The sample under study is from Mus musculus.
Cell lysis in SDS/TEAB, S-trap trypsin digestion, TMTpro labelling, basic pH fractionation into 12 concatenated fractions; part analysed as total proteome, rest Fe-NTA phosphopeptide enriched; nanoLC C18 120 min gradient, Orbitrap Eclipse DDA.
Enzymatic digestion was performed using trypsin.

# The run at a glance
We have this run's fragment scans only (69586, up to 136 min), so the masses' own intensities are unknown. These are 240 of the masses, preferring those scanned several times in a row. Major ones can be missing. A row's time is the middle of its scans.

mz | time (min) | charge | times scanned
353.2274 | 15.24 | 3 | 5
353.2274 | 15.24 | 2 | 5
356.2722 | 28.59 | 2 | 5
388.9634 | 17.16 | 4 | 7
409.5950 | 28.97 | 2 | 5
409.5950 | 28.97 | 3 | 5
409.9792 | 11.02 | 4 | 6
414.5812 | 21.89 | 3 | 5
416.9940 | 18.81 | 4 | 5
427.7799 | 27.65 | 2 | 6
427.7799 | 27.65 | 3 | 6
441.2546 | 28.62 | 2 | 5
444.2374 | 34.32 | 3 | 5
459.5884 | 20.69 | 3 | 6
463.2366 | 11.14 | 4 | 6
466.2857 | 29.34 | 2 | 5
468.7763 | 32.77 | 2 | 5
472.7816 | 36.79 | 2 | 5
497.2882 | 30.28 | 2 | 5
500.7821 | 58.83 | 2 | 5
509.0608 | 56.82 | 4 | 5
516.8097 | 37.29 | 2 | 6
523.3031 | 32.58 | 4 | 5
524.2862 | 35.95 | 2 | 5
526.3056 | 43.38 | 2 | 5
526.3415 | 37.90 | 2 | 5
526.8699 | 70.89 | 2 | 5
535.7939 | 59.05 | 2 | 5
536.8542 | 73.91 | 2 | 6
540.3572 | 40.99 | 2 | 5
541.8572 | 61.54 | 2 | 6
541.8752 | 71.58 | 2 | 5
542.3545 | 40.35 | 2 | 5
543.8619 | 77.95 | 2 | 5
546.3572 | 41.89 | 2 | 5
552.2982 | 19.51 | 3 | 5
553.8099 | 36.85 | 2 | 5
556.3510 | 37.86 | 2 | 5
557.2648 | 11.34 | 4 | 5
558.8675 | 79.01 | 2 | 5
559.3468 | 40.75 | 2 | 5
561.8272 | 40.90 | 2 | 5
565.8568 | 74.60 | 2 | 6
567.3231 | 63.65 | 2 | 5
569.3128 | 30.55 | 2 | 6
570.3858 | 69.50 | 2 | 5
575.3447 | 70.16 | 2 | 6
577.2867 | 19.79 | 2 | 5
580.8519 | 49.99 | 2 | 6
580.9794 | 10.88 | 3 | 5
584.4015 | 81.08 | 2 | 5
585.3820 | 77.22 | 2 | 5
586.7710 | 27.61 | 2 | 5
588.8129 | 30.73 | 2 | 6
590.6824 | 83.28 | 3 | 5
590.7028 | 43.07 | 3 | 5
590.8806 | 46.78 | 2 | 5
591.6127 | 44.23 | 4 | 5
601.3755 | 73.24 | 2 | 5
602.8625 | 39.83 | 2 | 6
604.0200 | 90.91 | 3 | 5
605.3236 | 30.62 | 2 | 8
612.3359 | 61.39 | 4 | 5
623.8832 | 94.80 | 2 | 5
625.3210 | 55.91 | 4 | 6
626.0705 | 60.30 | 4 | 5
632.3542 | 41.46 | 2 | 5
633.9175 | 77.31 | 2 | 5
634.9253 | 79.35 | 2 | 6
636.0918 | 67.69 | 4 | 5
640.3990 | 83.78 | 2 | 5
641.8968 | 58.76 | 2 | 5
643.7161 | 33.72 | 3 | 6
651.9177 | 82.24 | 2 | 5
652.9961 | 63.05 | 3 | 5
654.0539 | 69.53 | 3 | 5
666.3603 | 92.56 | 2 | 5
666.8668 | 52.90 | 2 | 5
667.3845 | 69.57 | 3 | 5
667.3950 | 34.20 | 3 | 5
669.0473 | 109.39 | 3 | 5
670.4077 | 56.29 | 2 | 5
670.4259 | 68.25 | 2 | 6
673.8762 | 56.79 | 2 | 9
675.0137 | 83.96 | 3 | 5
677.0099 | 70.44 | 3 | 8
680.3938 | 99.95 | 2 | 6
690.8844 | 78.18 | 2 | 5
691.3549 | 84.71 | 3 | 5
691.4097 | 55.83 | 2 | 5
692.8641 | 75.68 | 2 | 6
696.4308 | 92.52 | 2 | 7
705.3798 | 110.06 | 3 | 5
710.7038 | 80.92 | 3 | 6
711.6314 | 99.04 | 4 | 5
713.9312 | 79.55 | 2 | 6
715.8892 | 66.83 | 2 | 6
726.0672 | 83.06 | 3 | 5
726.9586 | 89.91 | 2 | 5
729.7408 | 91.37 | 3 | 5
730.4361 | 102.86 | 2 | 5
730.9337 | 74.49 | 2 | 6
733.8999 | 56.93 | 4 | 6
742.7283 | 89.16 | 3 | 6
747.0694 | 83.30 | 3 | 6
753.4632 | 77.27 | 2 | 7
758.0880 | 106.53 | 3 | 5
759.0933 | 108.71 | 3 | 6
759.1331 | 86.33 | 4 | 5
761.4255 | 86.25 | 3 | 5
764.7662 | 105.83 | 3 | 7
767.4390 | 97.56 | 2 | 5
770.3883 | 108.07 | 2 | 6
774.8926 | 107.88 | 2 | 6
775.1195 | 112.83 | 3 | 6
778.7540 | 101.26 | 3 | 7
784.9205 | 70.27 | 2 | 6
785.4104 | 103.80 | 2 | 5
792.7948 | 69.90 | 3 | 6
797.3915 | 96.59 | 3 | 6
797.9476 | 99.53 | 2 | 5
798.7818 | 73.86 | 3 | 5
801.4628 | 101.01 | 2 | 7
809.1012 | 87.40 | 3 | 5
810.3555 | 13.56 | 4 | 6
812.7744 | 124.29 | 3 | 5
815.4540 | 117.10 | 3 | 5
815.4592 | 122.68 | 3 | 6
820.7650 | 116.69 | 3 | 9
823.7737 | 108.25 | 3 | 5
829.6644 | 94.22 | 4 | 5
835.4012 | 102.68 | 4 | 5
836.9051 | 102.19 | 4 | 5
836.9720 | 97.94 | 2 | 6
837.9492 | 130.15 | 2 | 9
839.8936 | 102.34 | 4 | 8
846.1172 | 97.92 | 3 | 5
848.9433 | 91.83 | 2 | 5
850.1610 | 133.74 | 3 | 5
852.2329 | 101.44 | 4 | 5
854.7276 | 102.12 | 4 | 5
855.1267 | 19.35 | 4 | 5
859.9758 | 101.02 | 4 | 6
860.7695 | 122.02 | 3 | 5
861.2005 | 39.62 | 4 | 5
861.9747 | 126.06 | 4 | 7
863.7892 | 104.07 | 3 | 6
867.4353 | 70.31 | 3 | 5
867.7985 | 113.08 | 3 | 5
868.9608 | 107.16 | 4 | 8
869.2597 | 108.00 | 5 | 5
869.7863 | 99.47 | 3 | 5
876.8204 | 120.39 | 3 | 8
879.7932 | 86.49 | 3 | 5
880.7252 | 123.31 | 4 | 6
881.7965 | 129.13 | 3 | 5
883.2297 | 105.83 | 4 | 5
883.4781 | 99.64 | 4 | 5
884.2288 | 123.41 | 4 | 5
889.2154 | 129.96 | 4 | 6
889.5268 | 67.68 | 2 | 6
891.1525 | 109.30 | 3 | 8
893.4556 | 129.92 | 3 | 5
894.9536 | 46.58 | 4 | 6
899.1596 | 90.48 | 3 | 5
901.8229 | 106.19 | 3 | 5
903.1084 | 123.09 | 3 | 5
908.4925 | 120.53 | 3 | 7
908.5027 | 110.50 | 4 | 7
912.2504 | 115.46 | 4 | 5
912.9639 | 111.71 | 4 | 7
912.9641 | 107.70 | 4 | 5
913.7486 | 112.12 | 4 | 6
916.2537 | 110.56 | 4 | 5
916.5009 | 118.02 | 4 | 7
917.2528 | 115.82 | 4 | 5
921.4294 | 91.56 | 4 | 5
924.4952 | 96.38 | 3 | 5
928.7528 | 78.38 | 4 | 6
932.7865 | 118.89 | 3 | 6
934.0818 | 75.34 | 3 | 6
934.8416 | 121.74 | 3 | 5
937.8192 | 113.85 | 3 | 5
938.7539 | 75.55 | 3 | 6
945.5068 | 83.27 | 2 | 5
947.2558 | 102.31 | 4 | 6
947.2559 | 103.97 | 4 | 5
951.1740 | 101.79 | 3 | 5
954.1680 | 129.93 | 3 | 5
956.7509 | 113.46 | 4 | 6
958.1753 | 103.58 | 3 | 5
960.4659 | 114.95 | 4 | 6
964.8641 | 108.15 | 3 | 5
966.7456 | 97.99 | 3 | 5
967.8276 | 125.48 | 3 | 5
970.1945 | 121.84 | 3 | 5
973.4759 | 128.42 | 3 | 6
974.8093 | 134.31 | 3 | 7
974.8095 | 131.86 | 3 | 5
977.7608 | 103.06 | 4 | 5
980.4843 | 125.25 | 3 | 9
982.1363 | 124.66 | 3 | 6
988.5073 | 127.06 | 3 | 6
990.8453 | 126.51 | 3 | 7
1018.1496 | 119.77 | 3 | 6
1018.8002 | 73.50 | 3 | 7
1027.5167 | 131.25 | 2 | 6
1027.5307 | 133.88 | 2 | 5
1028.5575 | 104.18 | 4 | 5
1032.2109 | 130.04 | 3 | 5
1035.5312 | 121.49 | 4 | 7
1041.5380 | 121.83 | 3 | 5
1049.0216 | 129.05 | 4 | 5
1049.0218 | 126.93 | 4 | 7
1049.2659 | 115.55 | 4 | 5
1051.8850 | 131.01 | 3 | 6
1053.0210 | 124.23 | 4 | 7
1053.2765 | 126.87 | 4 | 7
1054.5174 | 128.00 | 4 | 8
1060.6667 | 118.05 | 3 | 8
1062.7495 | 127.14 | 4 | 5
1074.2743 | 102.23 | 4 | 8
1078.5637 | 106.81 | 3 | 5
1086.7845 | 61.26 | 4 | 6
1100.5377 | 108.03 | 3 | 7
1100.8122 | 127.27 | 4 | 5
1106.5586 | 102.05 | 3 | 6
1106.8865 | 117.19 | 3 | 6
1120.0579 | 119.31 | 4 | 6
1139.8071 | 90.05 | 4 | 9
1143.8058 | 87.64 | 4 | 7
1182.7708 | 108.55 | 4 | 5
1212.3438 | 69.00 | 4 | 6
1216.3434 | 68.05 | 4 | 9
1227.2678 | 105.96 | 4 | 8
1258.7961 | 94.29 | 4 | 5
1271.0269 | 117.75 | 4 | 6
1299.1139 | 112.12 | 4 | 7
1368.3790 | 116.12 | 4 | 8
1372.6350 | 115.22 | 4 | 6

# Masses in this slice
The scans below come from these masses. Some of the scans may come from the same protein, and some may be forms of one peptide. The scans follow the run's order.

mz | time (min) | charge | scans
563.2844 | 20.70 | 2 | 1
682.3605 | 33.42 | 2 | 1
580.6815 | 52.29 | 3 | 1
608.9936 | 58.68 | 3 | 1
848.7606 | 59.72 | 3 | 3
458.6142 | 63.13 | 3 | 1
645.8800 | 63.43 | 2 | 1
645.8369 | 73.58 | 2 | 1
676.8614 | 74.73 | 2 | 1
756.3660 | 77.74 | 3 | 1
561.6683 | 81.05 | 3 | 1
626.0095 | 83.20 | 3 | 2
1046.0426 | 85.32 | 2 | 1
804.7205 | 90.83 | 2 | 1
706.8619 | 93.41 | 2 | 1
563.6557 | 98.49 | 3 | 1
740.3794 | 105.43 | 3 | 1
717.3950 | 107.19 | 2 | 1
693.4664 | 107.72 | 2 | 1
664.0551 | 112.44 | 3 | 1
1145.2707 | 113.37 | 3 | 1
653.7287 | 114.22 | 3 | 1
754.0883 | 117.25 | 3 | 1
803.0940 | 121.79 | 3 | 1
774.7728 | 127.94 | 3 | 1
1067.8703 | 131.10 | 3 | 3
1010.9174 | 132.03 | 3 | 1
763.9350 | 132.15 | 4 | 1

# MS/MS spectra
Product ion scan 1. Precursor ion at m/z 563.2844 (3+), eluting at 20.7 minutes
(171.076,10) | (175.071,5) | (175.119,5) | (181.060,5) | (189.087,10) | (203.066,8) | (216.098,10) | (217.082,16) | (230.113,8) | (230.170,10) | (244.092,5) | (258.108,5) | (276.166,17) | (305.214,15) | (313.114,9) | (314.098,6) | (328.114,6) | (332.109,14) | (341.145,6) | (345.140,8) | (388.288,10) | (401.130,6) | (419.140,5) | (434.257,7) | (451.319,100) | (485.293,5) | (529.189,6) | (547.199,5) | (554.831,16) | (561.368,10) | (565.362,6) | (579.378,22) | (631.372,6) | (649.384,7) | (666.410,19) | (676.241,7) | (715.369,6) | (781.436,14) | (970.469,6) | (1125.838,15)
Putative IDs:
* [+304.2071]-EHSGM[+15.9949]NM[+15.9949]NK[+304.2071] [confident]
Source protein: RNA binding motif protein 6 (Rbm6, S4R1W5)
Marked peaks:
y1: 451.32
y2: 565.36
b1: 434.26
b4: 715.37
tag ion: 305.21

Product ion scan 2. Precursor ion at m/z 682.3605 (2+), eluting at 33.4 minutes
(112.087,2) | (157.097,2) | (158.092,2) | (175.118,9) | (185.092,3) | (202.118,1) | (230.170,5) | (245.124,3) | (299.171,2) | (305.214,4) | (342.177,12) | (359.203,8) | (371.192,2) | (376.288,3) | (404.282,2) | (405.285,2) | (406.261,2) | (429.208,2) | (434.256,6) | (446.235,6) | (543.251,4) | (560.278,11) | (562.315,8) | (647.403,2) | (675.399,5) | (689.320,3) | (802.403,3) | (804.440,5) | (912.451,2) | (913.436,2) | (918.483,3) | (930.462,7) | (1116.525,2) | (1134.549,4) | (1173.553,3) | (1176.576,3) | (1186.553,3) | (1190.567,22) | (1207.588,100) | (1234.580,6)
Putative IDs:
* [+304.2071]-EQLENSPSR [confident]
Source protein: Cyclin-T1 (Ccnt1, Q9QWV9)
Marked peaks:
y1: 175.12
y3: 359.20
y4: 446.24
y5: 560.28
y6: 689.32
y7: 802.40
y8: 930.46
b1: 434.26
b2: 562.32
b3: 675.40
b4: 804.44
b5: 918.48
y1-NH3: 158.09
y2-NH3: 245.12
y3-NH3: 342.18
y4-NH3: 429.21
y5-NH3: 543.25
y8-H2O: 912.45
y8-NH3: 913.44
a1: 406.26
a3: 647.40
int. QLE: 371.19
immonium R-NH3: 112.09
tag ion: 305.21

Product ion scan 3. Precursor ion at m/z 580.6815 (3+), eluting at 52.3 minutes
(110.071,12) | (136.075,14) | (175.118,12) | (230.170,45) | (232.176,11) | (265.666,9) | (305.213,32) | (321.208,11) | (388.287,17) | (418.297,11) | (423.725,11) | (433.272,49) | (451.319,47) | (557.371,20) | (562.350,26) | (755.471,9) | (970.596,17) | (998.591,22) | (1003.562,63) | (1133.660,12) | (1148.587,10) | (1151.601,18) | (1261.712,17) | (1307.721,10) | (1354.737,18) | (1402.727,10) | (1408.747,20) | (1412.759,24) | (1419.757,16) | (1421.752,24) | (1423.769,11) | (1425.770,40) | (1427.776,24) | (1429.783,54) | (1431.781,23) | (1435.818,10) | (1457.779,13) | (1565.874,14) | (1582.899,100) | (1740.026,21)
Putative IDs:
* [+304.2071]-IRPTPEYQK[+304.2071] [probable]
Source protein: Alkyldihydroxyacetonephosphate synthase, peroxisomal (Agps, Q8C0I1)
Marked peaks:
y1: 451.32
b1: 418.30
b6: 998.59
y2-NH3: 562.35
b2-NH3: 557.37
b4-NH3: 755.47
a6: 970.60
prec: 1740.03
immonium Y: 136.08
tag ion: 305.21

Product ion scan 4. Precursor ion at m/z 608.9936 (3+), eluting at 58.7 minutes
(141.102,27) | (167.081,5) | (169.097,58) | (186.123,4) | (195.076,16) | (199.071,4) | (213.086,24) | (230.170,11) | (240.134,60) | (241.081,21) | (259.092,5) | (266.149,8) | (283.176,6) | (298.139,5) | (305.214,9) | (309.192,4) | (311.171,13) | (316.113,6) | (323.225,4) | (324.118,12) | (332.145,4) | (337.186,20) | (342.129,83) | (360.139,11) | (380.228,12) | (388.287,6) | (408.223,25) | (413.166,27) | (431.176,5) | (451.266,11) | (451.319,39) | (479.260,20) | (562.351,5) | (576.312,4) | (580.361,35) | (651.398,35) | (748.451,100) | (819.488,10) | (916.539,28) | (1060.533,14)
Putative IDs:
* [+42.0106]-SETAPAAPAAPAPAEK[+304.2071] [confident]
Source protein: Histone H1.4 (H1-4, P43274)
Marked peaks:
y1: 451.32
y2: 580.36
y3: 651.40
y4: 748.45
y5: 819.49
y6: 916.54
b2: 259.09
b3: 360.14
b4: 431.18
y2-H2O: 562.35
b2-H2O: 241.08
b3-H2O: 342.13
b4-H2O: 413.17
a3: 332.15
int. AP-CO: 141.10
int. AP: 169.10
int. APA: 240.13
int. PAP: 266.15
int. PAE: 298.14
int. APAA: 311.17
int. PAAP: 337.19
int. PAAPA: 408.22
int. PAAPAA: 479.26
tag ion: 305.21

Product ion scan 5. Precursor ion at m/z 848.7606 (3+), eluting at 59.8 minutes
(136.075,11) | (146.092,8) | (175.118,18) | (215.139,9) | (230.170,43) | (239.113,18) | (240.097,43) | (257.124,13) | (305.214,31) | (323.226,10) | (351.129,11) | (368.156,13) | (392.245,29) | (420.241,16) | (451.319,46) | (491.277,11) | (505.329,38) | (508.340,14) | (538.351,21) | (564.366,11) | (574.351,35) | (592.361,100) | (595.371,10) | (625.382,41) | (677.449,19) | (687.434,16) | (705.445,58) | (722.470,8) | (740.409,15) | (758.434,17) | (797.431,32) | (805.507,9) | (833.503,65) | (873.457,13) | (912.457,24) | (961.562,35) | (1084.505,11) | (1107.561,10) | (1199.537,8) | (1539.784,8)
Putative IDs:
* [+304.2071]-SLSLQQQQQDGDN[+0.9840]GDSSK[+304.2071] [confident]
Source protein: Ubiquitin carboxyl-terminal hydrolase 47 (Usp47, Q8BY87)
Marked peaks:
y1: 451.32
y2: 538.35
y3: 625.38
y4: 740.41
y5: 797.43
y6: 912.46
y8: 1084.51
y9: 1199.54
b1: 392.25
b2: 505.33
b3: 592.36
b4: 705.45
b5: 833.50
b6: 961.56
b3-H2O: 574.35
b4-H2O: 687.43
a3: 564.37
a4: 677.45
a5: 805.51
int. QQ: 257.12
tag ion: 305.21

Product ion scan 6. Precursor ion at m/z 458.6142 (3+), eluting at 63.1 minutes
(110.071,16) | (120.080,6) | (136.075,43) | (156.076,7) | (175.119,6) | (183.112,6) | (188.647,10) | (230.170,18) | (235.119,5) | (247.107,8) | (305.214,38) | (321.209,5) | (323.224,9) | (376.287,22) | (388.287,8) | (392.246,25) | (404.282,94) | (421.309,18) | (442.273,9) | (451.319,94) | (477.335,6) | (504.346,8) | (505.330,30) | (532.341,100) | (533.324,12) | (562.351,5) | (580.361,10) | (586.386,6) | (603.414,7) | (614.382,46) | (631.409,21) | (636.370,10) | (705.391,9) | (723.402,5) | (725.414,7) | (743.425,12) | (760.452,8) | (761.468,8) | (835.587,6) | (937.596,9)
Putative IDs:
* [+304.2071]-SPAISYK[+304.2071] [possible]
* [+304.2071]-SVTAPYK[+304.2071] [unlikely]
Another sequence also explains some of the peaks.
Marked peaks for the leading candidate:
y1: 451.32
y2: 614.38
b1: 392.25
b5: 760.45
a3: 532.34
immonium Y: 136.08
tag ion: 305.21

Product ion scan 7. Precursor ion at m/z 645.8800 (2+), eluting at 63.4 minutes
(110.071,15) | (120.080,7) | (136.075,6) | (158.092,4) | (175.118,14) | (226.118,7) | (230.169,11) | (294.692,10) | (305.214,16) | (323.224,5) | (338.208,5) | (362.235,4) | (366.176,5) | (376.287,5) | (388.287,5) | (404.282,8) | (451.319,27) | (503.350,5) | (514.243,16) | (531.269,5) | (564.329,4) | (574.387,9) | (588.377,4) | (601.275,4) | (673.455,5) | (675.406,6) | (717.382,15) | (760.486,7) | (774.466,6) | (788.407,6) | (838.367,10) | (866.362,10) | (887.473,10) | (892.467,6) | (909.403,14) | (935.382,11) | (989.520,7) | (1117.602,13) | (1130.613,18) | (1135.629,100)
Putative IDs:
* [+304.2071]-VVAVSPQMR [confident]
Source protein: Transformation/transcription domain-associated protein (Trrap, A0A1D5RLL4)
Marked peaks:
y1: 175.12
y4: 531.27
y7: 788.41
y8: 887.47
b1: 404.28
b2: 503.35
b3: 574.39
b4: 673.46
b5: 760.49
y1-NH3: 158.09
y4-NH3: 514.24
y5-NH3: 601.28
a1: 376.29
tag ion: 305.21

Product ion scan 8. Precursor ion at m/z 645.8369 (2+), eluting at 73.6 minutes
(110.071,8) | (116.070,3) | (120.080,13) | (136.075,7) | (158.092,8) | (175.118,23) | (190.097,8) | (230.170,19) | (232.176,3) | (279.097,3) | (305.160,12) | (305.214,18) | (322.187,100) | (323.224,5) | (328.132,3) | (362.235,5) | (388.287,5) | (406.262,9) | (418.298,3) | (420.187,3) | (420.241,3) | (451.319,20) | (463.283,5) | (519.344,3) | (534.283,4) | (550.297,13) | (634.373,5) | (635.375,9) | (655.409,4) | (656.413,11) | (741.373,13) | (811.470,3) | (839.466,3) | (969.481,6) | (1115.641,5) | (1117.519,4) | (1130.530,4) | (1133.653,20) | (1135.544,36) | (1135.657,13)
Putative IDs:
* [+304.2071]-GTYDLDFR [confident]
Source protein: RNA binding motif protein 6 (Rbm6, S4R1W5)
Marked peaks:
y1: 175.12
y2: 322.19
y4: 550.30
b1: 362.24
b2: 463.28
b4: 741.37
b6: 969.48
y1-NH3: 158.09
y2-NH3: 305.16
y3-NH3: 420.19
int. YD: 279.10
immonium F: 120.08
immonium Y: 136.08
tag ion: 305.21

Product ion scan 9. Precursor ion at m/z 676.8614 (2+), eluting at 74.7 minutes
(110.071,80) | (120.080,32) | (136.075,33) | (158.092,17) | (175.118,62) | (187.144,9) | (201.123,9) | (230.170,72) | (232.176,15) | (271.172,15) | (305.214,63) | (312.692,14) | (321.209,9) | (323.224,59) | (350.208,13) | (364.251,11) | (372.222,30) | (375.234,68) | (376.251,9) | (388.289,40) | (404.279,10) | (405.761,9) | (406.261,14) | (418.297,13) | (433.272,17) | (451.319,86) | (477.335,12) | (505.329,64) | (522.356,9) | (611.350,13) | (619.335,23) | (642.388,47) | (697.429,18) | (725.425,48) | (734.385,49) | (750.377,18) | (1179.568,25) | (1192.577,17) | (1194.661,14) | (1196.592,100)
Putative IDs:
* [+304.2071]-QADMLDSLR [confident]
Source protein: Transformation/transcription domain-associated protein (Trrap, A0A1D5RLL4)
Marked peaks:
y1: 175.12
y3: 375.23
y6: 734.39
b1: 433.27
b3: 619.34
b4: 750.38
y1-NH3: 158.09
tag ion: 305.21

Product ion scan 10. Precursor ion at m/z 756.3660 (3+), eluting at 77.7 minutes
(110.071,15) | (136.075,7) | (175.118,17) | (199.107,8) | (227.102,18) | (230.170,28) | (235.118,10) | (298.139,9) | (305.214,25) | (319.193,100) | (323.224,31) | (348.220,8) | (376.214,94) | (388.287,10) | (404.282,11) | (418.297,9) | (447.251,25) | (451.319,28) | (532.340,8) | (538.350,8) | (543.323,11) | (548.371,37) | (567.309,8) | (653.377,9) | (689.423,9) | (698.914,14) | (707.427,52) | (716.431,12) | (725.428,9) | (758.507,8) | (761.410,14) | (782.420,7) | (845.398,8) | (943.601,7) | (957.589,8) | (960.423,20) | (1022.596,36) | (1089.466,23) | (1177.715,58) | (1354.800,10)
Putative IDs:
* [+304.2071]-FDYDDEPEAVEDSK[+304.2071] [probable]
Source protein: SR-related and CTD-associated factor 4 (Scaf4, Q7TSH6)
Marked peaks:
y1: 451.32
y2: 538.35
y3: 653.38
y4: 782.42
b2: 567.31
b4: 845.40
b5: 960.42
b6: 1089.47
immonium Y: 136.08
tag ion: 305.21

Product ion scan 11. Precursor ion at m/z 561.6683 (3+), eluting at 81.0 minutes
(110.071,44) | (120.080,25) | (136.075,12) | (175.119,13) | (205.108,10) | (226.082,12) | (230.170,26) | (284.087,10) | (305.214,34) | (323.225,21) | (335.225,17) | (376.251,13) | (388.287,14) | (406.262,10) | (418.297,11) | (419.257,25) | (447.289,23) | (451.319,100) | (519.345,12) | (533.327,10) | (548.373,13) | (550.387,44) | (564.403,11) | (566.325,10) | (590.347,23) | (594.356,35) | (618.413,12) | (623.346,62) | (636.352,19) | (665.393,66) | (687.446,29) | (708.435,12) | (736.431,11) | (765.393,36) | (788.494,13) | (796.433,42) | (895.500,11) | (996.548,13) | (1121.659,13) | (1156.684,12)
Putative IDs:
* [+304.2071]-AAFAMVTHVK[+304.2071] [confident]
Source protein: Transformation/transcription domain-associated protein (Trrap, A0A1D5RLL4)
Marked peaks:
y1: 451.32
y2: 550.39
y3: 687.45
y4: 788.49
b1: 376.25
b2: 447.29
b3: 594.36
b4: 665.39
b5: 796.43
b6: 895.50
b7: 996.55
immonium H: 110.07
immonium F: 120.08
tag ion: 305.21

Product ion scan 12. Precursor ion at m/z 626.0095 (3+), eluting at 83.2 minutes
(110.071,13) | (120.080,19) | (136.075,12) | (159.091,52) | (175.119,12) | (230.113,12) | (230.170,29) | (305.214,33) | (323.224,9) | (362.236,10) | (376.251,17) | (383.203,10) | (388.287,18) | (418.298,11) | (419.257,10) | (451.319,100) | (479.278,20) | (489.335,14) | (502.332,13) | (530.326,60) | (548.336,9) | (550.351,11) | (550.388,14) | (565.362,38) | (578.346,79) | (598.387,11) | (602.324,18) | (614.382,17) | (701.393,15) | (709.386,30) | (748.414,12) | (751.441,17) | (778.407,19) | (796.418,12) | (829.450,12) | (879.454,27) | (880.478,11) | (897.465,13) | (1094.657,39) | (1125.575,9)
Putative IDs:
* [+304.2071]-SSVMSTVEWNK[+304.2071] [confident]
Source protein: eIF5-mimic protein 2 (Bzw1, Q9CQC6)
Marked peaks:
y1: 451.32
y2: 565.36
y3: 751.44
y4: 880.48
b2: 479.28
b3: 578.35
b4: 709.39
b5: 796.42
b6: 897.47
b8: 1125.58
y2-NH3: 548.34
b5-H2O: 778.41
b6-H2O: 879.45
a3: 550.35
immonium W: 159.09
tag ion: 305.21

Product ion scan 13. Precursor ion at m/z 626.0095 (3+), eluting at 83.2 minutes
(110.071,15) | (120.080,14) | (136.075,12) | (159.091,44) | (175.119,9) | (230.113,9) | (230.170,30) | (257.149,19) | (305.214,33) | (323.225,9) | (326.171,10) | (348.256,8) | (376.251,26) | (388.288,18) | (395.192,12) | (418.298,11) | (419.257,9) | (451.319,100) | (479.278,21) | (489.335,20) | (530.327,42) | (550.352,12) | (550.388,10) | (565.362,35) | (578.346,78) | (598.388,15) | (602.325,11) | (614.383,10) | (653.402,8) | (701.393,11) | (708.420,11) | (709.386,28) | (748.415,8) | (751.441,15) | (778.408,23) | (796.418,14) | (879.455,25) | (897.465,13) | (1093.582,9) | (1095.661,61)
Same precursor as scan 12 and at about the same time. Shared peaks include scan 12's b2, b3, b4, b5, b6, y1, y2 and y3.
Putative IDs:
* [+304.2071]-SSVMSTVEWNK[+304.2071] [confident]
Source protein: eIF5-mimic protein 2 (Bzw1, Q9CQC6)
Marked peaks:
y1: 451.32
y2: 565.36
y3: 751.44
b2: 479.28
b3: 578.35
b4: 709.39
b5: 796.42
b6: 897.47
b5-H2O: 778.41
b6-H2O: 879.46
a3: 550.35
immonium W: 159.09
tag ion: 305.21

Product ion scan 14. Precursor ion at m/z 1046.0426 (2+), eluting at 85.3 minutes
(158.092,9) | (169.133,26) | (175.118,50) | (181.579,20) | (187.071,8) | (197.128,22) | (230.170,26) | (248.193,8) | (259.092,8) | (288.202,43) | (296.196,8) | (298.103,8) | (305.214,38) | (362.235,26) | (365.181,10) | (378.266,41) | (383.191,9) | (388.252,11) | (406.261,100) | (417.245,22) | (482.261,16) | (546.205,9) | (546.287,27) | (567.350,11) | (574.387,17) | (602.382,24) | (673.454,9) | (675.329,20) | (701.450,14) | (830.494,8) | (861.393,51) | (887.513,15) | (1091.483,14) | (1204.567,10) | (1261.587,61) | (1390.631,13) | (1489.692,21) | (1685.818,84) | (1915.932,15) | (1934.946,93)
Putative IDs:
* [+304.2071]-TPVVEGLTEGEEEELR [confident]
Source protein: Tumor protein D54 (Tpd52l2, Q9CYZ2)
Marked peaks:
y1: 175.12
y2: 288.20
y3: 417.25
y4: 546.29
y5: 675.33
y7: 861.39
y9: 1091.48
y10: 1204.57
y11: 1261.59
y12: 1390.63
y13: 1489.69
y15: 1685.82
b1: 406.26
b3: 602.38
b4: 701.45
b5: 830.49
b6: 887.51
y1-NH3: 158.09
a1: 378.27
a3: 574.39
a4: 673.45
int. PV-CO: 169.13
int. EG: 187.07
int. PV: 197.13
int. EE: 259.09
int. PVV: 296.20
int. PVVEG: 482.26
tag ion: 305.21

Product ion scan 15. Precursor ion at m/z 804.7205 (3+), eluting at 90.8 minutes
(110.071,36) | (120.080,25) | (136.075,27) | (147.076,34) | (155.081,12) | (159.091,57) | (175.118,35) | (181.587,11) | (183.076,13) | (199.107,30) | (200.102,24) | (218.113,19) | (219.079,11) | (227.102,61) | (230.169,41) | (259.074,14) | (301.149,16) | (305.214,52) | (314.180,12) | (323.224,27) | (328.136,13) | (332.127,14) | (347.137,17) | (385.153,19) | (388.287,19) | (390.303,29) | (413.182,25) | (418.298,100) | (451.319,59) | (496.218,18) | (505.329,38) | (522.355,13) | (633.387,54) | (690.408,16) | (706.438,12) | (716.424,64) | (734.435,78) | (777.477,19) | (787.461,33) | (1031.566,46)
Putative IDs:
* [+304.2071]-ISQTAPEWTAQAM[+15.9949]EAQMAQ [likely]
* [+304.2071]-ISQTAPEWTAQAMEAQM[+15.9949]AQ [unlikely]
Positional isomers that this scan does not fully resolve.
Source protein: COP9 signalosome complex subunit 4 (Cops4, O88544)
Marked peaks for the leading candidate:
y1: 147.08
y2: 218.11
b1: 418.30
b2: 505.33
b3: 633.39
b4: 734.44
b7: 1031.57
y2-H2O: 200.10
y3-NH3: 332.13
b4-H2O: 716.42
b5-H2O: 787.46
a1: 390.30
a4: 706.44
int. PE-CO: 199.11
int. AM[+15.9949]: 219.08
int. PE: 227.10
int. QTA: 301.15
int. QAM[+15.9949]: 347.14
int. PEW: 413.18
immonium W: 159.09
tag ion: 305.21

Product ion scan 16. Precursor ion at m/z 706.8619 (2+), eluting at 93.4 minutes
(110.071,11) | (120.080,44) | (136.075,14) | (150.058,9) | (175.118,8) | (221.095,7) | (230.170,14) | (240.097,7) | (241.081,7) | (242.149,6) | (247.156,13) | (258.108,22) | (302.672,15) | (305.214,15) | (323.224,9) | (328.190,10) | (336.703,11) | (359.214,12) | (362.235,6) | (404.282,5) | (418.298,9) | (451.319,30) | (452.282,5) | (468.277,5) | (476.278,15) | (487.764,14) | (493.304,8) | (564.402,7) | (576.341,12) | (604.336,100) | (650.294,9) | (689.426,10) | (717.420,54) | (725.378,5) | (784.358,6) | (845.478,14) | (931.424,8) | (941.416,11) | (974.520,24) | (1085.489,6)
Putative IDs:
* [+304.2071]-GNQLQEFAAM [confident]
Source protein: COP9 signalosome complex subunit 4 (Cops4, O88544)
Marked peaks:
y1: 150.06
y2: 221.10
b1: 362.24
b2: 476.28
b3: 604.34
b4: 717.42
b5: 845.48
b6: 974.52
a3: 576.34
a4: 689.43
int. QE-H2O: 240.10
int. QL: 242.15
int. QE: 258.11
immonium F: 120.08
tag ion: 305.21

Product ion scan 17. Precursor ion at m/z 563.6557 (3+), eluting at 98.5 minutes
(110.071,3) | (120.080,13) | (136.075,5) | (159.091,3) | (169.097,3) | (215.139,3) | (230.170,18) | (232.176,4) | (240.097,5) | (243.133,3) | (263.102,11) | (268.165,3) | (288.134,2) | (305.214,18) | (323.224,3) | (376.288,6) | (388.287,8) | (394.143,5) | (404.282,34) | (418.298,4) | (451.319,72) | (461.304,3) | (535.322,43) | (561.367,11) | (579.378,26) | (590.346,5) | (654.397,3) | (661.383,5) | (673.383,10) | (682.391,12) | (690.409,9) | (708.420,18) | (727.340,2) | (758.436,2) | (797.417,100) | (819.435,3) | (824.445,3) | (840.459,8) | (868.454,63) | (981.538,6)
Putative IDs:
* [+304.2071]-VMFDALEQK[+304.2071] [confident]
Source protein: Ubiquitin carboxyl-terminal hydrolase 47 (Usp47, Q8BY87)
Marked peaks:
y1: 451.32
y2: 579.38
y3: 708.42
b1: 404.28
b2: 535.32
b3: 682.39
b4: 797.42
b5: 868.45
b6: 981.54
y2-H2O: 561.37
y3-H2O: 690.41
a1: 376.29
a3: 654.40
a5: 840.46
int. LE-CO: 215.14
int. LE: 243.13
int. FD: 263.10
int. MFD: 394.14
immonium F: 120.08
tag ion: 305.21

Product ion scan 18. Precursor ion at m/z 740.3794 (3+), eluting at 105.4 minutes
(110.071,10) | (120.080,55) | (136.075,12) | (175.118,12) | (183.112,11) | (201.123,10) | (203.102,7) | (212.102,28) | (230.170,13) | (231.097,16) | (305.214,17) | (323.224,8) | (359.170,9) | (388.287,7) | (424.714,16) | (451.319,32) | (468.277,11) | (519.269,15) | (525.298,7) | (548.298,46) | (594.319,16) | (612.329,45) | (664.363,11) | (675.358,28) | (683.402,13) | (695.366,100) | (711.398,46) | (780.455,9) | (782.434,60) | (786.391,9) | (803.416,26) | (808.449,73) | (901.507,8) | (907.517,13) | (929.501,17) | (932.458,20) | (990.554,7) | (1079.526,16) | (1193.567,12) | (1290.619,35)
Putative IDs:
* [+304.2071]-YGSVAFPNFEQGVAC[+57.0215]LR [confident]
Source protein: Alkyldihydroxyacetonephosphate synthase, peroxisomal (Agps, Q8C0I1)
Marked peaks:
y1: 175.12
y4: 519.27
y6: 675.36
y7: 803.42
y8: 932.46
y9: 1079.53
y10: 1193.57
y11: 1290.62
b1: 468.28
b2: 525.30
b3: 612.33
b4: 711.40
b5: 782.43
b6: 929.50
y7-NH3: 786.39
b3-H2O: 594.32
a4: 683.40
a6: 901.51
int. PN: 212.10
int. FPN: 359.17
immonium F: 120.08
immonium Y: 136.08
tag ion: 305.21

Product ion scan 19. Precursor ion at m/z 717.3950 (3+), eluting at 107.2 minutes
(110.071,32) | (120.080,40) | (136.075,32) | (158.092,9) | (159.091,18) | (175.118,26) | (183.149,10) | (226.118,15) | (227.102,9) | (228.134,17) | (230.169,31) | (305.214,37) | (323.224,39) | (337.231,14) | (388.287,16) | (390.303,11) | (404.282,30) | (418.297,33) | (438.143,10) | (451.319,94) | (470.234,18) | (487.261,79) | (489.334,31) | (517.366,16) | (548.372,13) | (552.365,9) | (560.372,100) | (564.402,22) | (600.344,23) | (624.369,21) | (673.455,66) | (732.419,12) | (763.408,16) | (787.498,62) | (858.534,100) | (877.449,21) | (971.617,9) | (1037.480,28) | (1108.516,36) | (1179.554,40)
Putative IDs:
* [+304.2071]-IAALNALAAC[+57.0215]NYLPQSR [confident]
Source protein: Transformation/transcription domain-associated protein (Trrap, A0A1D5RLL4)
Marked peaks:
y1: 175.12
y4: 487.26
y5: 600.34
y6: 763.41
y7: 877.45
y8: 1037.48
y9: 1108.52
y10: 1179.55
b1: 418.30
b2: 489.33
b3: 560.37
b4: 673.46
b5: 787.50
b6: 858.53
b7: 971.62
y1-NH3: 158.09
y4-NH3: 470.23
a1: 390.30
int. PQ: 226.12
int. LN: 228.13
int. C[+57.0215]NY: 438.14
immonium Y: 136.08
tag ion: 305.21

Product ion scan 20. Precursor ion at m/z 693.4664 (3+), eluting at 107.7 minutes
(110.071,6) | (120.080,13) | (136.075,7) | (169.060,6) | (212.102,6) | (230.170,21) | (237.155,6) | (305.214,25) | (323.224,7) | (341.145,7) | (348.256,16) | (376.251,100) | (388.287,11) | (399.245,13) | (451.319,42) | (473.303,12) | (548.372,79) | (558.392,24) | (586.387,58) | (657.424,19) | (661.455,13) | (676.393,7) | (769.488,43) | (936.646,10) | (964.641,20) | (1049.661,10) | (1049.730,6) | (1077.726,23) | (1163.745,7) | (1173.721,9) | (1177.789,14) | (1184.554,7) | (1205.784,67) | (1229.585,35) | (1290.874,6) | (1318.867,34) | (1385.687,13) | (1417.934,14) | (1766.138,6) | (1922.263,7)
Putative IDs:
* [+304.2071]-K[+304.2071]GGLLQLVLPK[+304.2071] [confident]
Source protein: Ubiquitin carboxyl-terminal hydrolase 19 (Usp19, Q3UJD6)
Marked peaks:
y1: 451.32
y2: 548.37
y3: 661.46
b4: 964.64
b5: 1077.73
b6: 1205.78
b7: 1318.87
b8: 1417.93
a4: 936.65
a5: 1049.73
a6: 1177.79
a7: 1290.87
tag ion: 305.21

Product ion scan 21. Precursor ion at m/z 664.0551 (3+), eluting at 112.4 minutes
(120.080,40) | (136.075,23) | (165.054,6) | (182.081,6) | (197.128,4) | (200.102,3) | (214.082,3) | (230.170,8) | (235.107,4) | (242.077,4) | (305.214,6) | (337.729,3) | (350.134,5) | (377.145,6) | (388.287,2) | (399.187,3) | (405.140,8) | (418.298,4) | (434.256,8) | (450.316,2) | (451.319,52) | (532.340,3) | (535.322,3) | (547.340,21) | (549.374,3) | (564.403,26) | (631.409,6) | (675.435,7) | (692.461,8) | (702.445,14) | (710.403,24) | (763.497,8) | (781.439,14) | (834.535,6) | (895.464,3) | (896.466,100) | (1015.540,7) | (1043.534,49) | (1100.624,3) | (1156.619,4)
Putative IDs:
* [+304.2071]-ELYADFIAAQIK[+304.2071] [confident]
Source protein: Transformation/transcription domain-associated protein (Trrap, A0A1D5RLL4)
Marked peaks:
y1: 451.32
y2: 564.40
y3: 692.46
y4: 763.50
y5: 834.54
b1: 434.26
b2: 547.34
b3: 710.40
b4: 781.44
b5: 896.47
b6: 1043.53
b7: 1156.62
y3-NH3: 675.44
a6: 1015.54
int. AQ: 200.10
int. YA: 235.11
int. YAD: 350.13
immonium F: 120.08
immonium Y: 136.08
tag ion: 305.21

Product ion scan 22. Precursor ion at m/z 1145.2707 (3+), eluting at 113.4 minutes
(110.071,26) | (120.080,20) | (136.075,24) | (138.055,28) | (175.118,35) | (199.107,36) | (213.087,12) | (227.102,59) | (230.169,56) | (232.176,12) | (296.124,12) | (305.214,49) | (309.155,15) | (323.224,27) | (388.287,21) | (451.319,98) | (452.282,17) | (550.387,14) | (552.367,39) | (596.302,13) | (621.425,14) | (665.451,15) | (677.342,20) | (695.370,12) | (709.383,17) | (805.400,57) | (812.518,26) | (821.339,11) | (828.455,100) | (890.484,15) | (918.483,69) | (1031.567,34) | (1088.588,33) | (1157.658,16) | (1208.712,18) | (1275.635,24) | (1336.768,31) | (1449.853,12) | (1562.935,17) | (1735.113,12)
Putative IDs:
* [+304.2071]-GEGEQLLGPPNPEGDNPESITSVFITK[+304.2071] [probable]
Source protein: Transformation/transcription domain-associated protein (Trrap, A0A1D5RLL4)
Marked peaks:
y1: 451.32
y2: 552.37
y3: 665.45
y4: 812.52
b4: 677.34
b5: 805.40
b6: 918.48
b7: 1031.57
b8: 1088.59
a6: 890.48
int. PPN: 309.16
immonium F: 120.08
tag ion: 305.21

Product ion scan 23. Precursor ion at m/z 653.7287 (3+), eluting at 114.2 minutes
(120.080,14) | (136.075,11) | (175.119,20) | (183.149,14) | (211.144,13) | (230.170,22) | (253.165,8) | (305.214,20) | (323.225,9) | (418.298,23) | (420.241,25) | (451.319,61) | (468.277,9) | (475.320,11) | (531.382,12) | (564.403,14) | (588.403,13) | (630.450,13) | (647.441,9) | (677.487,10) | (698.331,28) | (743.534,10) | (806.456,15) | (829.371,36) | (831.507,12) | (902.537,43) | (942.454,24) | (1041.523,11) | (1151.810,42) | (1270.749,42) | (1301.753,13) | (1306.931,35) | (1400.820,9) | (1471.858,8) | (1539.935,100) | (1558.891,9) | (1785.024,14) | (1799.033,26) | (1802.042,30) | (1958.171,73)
Putative IDs:
* [+304.2071]-DLRPSALPFVASLIR [confident]
Source protein: Transformation/transcription domain-associated protein (Trrap, A0A1D5RLL4)
Marked peaks:
y1: 175.12
y8: 902.54
y12: 1270.75
y14: 1539.94
b1: 420.24
b9: 1301.75
b10: 1400.82
b11: 1471.86
b12: 1558.89
immonium F: 120.08
tag ion: 305.21
Likely co-fragmented peptide: [+304.2071]-YDDMLVVPIIENTPEEK[+304.2071], 4+, precursor 654.11. Ions: y1 451.32, b3 698.33, y4 806.46, b4 829.37, b5 942.45, b6 1041.52, y13 1785.02

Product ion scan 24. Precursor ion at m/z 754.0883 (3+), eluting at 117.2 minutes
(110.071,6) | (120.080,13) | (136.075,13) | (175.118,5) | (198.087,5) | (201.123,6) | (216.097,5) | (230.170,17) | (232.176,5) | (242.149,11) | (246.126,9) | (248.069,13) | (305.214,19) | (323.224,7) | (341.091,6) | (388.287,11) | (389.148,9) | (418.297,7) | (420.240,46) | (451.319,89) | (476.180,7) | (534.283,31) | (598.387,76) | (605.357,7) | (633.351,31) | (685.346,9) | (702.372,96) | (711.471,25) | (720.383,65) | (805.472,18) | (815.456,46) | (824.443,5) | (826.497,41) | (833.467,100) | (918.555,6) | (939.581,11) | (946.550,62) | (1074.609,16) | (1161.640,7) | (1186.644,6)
Putative IDs:
* [+304.2071]-N[+0.9840]NVSLLQSC[+57.0215]IDLFK[+304.2071] [probable]
Source protein: Sorting nexin-5 (Snx5, Q9D8U8)
Marked peaks:
y1: 451.32
y2: 598.39
y3: 711.47
y4: 826.50
y5: 939.58
y7: 1186.64
b1: 420.24
b2: 534.28
b3: 633.35
b4: 720.38
b5: 833.47
b6: 946.55
b7: 1074.61
b8: 1161.64
b4-H2O: 702.37
b5-H2O: 815.46
a3: 605.36
a5: 805.47
a6: 918.56
int. QS-H2O: 198.09
int. SL: 201.12
int. QS: 216.10
int. LQ: 242.15
int. SC[+57.0215]: 248.07
int. C[+57.0215]ID: 389.15
int. SC[+57.0215]ID: 476.18
immonium F: 120.08
tag ion: 305.21

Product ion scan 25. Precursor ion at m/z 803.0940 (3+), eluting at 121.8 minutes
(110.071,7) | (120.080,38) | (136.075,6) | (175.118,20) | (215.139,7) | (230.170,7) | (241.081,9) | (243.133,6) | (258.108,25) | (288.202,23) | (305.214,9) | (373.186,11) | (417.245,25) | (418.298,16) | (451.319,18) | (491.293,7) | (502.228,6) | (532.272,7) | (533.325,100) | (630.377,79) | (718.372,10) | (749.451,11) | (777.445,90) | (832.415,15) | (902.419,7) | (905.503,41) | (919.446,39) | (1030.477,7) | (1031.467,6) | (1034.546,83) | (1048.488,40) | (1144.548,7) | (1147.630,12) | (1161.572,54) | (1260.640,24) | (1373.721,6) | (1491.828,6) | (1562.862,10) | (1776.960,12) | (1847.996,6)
Putative IDs:
* [+304.2071]-LDPFQELVLESNSVDELR [confident]
Source protein: Ubiquitin carboxyl-terminal hydrolase 47 (Usp47, Q8BY87)
Marked peaks:
y1: 175.12
y2: 288.20
y3: 417.25
y4: 532.27
y6: 718.37
y7: 832.42
y8: 919.45
y9: 1048.49
y10: 1161.57
y11: 1260.64
y12: 1373.72
b1: 418.30
b2: 533.33
b3: 630.38
b4: 777.45
b5: 905.50
b6: 1034.55
b7: 1147.63
y8-NH3: 902.42
y9-H2O: 1030.48
y9-NH3: 1031.47
y10-NH3: 1144.55
a4: 749.45
int. EL-CO: 215.14
int. EL: 243.13
int. QE: 258.11
int. PFQ: 373.19
int. PFQE: 502.23
immonium F: 120.08
tag ion: 305.21

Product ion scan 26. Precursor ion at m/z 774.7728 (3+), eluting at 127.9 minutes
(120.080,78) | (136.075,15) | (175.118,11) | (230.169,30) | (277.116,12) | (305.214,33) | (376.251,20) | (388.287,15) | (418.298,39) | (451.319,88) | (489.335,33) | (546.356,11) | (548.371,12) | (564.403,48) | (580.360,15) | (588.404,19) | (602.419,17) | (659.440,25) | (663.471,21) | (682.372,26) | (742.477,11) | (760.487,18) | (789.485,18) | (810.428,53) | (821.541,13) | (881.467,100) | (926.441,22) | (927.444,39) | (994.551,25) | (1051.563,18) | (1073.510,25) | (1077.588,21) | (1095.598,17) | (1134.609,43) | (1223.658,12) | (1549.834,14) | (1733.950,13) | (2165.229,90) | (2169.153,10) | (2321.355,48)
Putative IDs:
* [+304.2071]-TFEQALTGAFMSAVIK[+304.2071] [confident]
Source protein: Transformation/transcription domain-associated protein (Trrap, A0A1D5RLL4)
Marked peaks:
y1: 451.32
y2: 564.40
y3: 663.47
y5: 821.54
b3: 682.37
b4: 810.43
b5: 881.47
b6: 994.55
b7: 1095.60
b9: 1223.66
b7-H2O: 1077.59
b8-H2O: 1134.61
int. FE: 277.12
immonium F: 120.08
tag ion: 305.21

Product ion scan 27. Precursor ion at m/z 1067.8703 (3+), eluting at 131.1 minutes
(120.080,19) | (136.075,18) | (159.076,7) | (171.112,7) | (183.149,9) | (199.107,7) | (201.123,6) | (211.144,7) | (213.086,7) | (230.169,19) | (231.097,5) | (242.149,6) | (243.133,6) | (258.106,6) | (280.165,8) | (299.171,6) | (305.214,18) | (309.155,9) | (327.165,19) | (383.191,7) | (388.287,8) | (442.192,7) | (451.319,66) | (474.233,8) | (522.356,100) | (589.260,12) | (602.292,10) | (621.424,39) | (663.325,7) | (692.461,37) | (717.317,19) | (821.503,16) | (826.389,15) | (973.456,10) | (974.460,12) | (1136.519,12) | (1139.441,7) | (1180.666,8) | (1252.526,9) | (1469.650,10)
Putative IDs:
* FDPTQFQDC[+57.0215]IIQGLTETGTDLEAVAK[+304.2071] [probable]
Source protein: eIF5-mimic protein 2 (Bzw1, Q9CQC6)
Marked peaks:
y1: 451.32
y2: 522.36
y3: 621.42
y4: 692.46
y5: 821.50
b5: 589.26
b9: 1139.44
b10: 1252.53
int. TG: 159.08
int. GL: 171.11
int. PT: 199.11
int. DP: 213.09
int. TE: 231.10
int. IQ: 242.15
int. LE: 243.13
int. IQG: 299.17
int. PTQ-H2O: 309.16
int. PTQ: 327.17
int. DPTQ: 442.19
int. PTQF: 474.23
int. PTQFQ: 602.29
int. PTQFQD: 717.32
immonium F: 120.08
tag ion: 305.21

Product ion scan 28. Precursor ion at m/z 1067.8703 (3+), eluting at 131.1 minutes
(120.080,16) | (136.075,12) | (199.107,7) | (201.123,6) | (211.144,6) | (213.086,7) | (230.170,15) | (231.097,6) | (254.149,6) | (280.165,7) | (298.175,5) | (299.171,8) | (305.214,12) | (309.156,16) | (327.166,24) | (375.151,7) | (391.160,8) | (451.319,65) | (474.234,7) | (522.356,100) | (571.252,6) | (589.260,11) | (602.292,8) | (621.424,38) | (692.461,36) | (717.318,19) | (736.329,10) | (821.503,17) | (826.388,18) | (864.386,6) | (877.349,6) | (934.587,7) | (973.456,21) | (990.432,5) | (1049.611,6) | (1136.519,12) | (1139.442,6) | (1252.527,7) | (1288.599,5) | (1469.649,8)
Same precursor as scan 27 and at about the same time. Shared peaks include scan 27's b5, b9, b10, y1, y2, y3, y4 and y5.
Putative IDs:
* FDPTQFQDC[+57.0215]IIQGLTETGTDLEAVAK[+304.2071] [probable]
Source protein: eIF5-mimic protein 2 (Bzw1, Q9CQC6)
Marked peaks:
y1: 451.32
y2: 522.36
y3: 621.42
y4: 692.46
y5: 821.50
y6: 934.59
y7: 1049.61
b5: 589.26
b6: 736.33
b7: 864.39
b9: 1139.44
b10: 1252.53
b5-H2O: 571.25
int. PT: 199.11
int. DP: 213.09
int. TE: 231.10
int. IQG: 299.17
int. PTQ-H2O: 309.16
int. PTQ: 327.17
int. TGTD: 375.15
int. FQD: 391.16
int. PTQF: 474.23
int. PTQFQ: 602.29
int. PTQFQD: 717.32
immonium F: 120.08
tag ion: 305.21

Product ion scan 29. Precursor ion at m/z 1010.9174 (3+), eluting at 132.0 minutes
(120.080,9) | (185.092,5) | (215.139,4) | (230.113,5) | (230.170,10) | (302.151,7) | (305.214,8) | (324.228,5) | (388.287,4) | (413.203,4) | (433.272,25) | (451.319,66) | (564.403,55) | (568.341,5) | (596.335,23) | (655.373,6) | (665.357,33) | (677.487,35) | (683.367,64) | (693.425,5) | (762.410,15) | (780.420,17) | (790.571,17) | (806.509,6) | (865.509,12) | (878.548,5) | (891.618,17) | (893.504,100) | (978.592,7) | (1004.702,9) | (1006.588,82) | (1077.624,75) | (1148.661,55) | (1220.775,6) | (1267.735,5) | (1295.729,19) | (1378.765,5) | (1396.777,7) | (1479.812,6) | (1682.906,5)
Putative IDs:
* [+304.2071]-QYSPLLAAFTTQGQSELTLLLK[+304.2071] [confident]
Source protein: eIF5-mimic protein 2 (Bzw1, Q9CQC6)
Marked peaks:
y1: 451.32
y2: 564.40
y3: 677.49
y4: 790.57
y5: 891.62
y6: 1004.70
y8: 1220.78
b1: 433.27
b2: 596.34
b3: 683.37
b4: 780.42
b5: 893.50
b6: 1006.59
b7: 1077.62
b8: 1148.66
b9: 1295.73
b10: 1396.78
b13: 1682.91
b3-H2O: 665.36
b4-H2O: 762.41
b10-H2O: 1378.77
b11-H2O: 1479.81
a2: 568.34
a3: 655.37
a5: 865.51
a6: 978.59
a9: 1267.74
int. SP: 185.09
int. LT: 215.14
int. TQ: 230.11
int. PLL: 324.23
immonium F: 120.08
tag ion: 305.21

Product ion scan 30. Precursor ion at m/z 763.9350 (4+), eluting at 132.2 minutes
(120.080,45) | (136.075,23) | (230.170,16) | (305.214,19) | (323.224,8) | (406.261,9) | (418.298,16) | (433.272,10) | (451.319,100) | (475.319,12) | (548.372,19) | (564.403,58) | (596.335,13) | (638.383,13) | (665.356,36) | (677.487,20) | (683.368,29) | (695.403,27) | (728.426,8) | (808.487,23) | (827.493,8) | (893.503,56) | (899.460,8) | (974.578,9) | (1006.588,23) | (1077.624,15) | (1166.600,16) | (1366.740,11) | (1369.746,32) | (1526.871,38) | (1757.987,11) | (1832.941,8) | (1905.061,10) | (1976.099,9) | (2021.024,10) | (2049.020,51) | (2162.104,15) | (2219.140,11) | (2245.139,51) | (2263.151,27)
Against scan 29, this peptide measures about 21.98 Da heavier. Shared peaks include that scan's b2, b3, b5, b6, b7, y1, y2 and y3.
Putative IDs:
* [+304.2071]-QYSPLLAAFTTQGQSELTLLLK[+304.2071] plus a sodium ion in place of a proton (+21.982 Da), site not determined [probable]
Source protein: eIF5-mimic protein 2 (Bzw1, Q9CQC6)
Marked peaks:
y1: 451.32
y2: 564.40
y3: 677.49
y13: 1757.99
y14: 1905.06
y15: 1976.10
b1: 433.27
b2: 596.34
b3: 683.37
b5: 893.50
b6: 1006.59
b7: 1077.62
b16: 2049.02
b17: 2162.10
b18: 2263.15
b3-H2O: 665.36
b18-H2O: 2245.14
a16: 2021.02
prec++: 1526.87
immonium F: 120.08
immonium Y: 136.08
tag ion: 305.21

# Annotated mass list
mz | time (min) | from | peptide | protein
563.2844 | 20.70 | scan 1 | [+304.2071]-EHSGM[+15.9949]NM[+15.9949]NK[+304.2071] | Rbm6
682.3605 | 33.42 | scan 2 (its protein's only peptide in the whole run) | [+304.2071]-EQLENSPSR | Ccnt1 (rests on one peptide)
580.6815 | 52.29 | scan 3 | [+304.2071]-IRPTPEYQK[+304.2071] | Agps
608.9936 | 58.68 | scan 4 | [+42.0106]-SETAPAAPAAPAPAEK[+304.2071] | H1-4
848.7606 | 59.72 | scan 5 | [+304.2071]-SLSLQQQQQDGDN[+0.9840]GDSSK[+304.2071] | Usp47
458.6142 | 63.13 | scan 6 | [+304.2071]-SPAISYK[+304.2071] (uncertain) | -
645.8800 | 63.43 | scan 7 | [+304.2071]-VVAVSPQMR | Trrap
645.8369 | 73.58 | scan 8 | [+304.2071]-GTYDLDFR | Rbm6
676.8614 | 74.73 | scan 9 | [+304.2071]-QADMLDSLR | Trrap
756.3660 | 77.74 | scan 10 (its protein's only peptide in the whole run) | [+304.2071]-FDYDDEPEAVEDSK[+304.2071] | Scaf4 (rests on one peptide)
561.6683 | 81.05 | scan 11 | [+304.2071]-AAFAMVTHVK[+304.2071] | Trrap
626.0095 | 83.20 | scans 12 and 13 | [+304.2071]-SSVMSTVEWNK[+304.2071] | Bzw1
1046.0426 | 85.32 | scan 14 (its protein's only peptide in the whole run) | [+304.2071]-TPVVEGLTEGEEEELR | Tpd52l2 (rests on one peptide)
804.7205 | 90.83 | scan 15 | [+304.2071]-ISQTAPEWTAQAM[+15.9949]EAQMAQ (site uncertain) | Cops4
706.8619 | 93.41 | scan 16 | [+304.2071]-GNQLQEFAAM | Cops4
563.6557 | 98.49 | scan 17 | [+304.2071]-VMFDALEQK[+304.2071] | Usp47
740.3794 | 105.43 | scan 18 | [+304.2071]-YGSVAFPNFEQGVAC[+57.0215]LR | Agps
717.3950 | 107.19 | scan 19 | [+304.2071]-IAALNALAAC[+57.0215]NYLPQSR | Trrap
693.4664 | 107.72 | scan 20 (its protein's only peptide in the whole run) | [+304.2071]-K[+304.2071]GGLLQLVLPK[+304.2071] | Usp19 (rests on one peptide)
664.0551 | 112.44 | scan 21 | [+304.2071]-ELYADFIAAQIK[+304.2071] | Trrap
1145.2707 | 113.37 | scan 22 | [+304.2071]-GEGEQLLGPPNPEGDNPESITSVFITK[+304.2071] | Trrap
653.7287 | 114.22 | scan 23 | [+304.2071]-DLRPSALPFVASLIR | Trrap
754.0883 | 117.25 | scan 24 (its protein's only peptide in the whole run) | [+304.2071]-N[+0.9840]NVSLLQSC[+57.0215]IDLFK[+304.2071] | Snx5 (rests on one peptide)
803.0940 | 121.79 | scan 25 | [+304.2071]-LDPFQELVLESNSVDELR | Usp47
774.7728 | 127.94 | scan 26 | [+304.2071]-TFEQALTGAFMSAVIK[+304.2071] | Trrap
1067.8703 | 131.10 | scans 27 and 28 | FDPTQFQDC[+57.0215]IIQGLTETGTDLEAVAK[+304.2071] | Bzw1
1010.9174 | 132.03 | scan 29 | [+304.2071]-QYSPLLAAFTTQGQSELTLLLK[+304.2071] | Bzw1
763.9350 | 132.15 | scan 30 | [+304.2071]-QYSPLLAAFTTQGQSELTLLLK[+304.2071] plus a sodium ion in place of a proton (+21.982 Da), site not determined | Bzw1

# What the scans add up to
- Scans 1 and 8: 2 peptides of RNA binding motif protein 6 (Rbm6, S4R1W5). These scans cover residues 179-186 and 304-312 of its 1118 residues.
- Scans 3 and 18: 2 peptides of Alkyldihydroxyacetonephosphate synthase, peroxisomal (Agps, Q8C0I1). These scans cover residues 368-393 of its 645 residues.
- Scans 5, 17 and 25: 3 peptides of Ubiquitin carboxyl-terminal hydrolase 47 (Usp47, Q8BY87). These scans cover residues 279-287, 882-899 and 1240-1257 of its 1376 residues.
- Scans 7, 9, 11, 19, 21, 22, 23 and 26: 8 peptides of Transformation/transcription domain-associated protein (Trrap, A0A1D5RLL4). These scans cover residues 275-286, 1018-1048, 1368-1384, 1789-1815, 1822-1830, 2534-2543 and 3574-3582 of its 3859 residues.
- Scans 12, 13, 27, 28, 29 and 30: 3 peptides of eIF5-mimic protein 2 (Bzw1, Q9CQC6). These scans cover residues 27-52, 298-308 and 323-344 of its 419 residues.
- Scans 15 and 16: 2 peptides of COP9 signalosome complex subunit 4 (Cops4, O88544). These scans cover residues 275-284 and 388-406 of its 406 residues.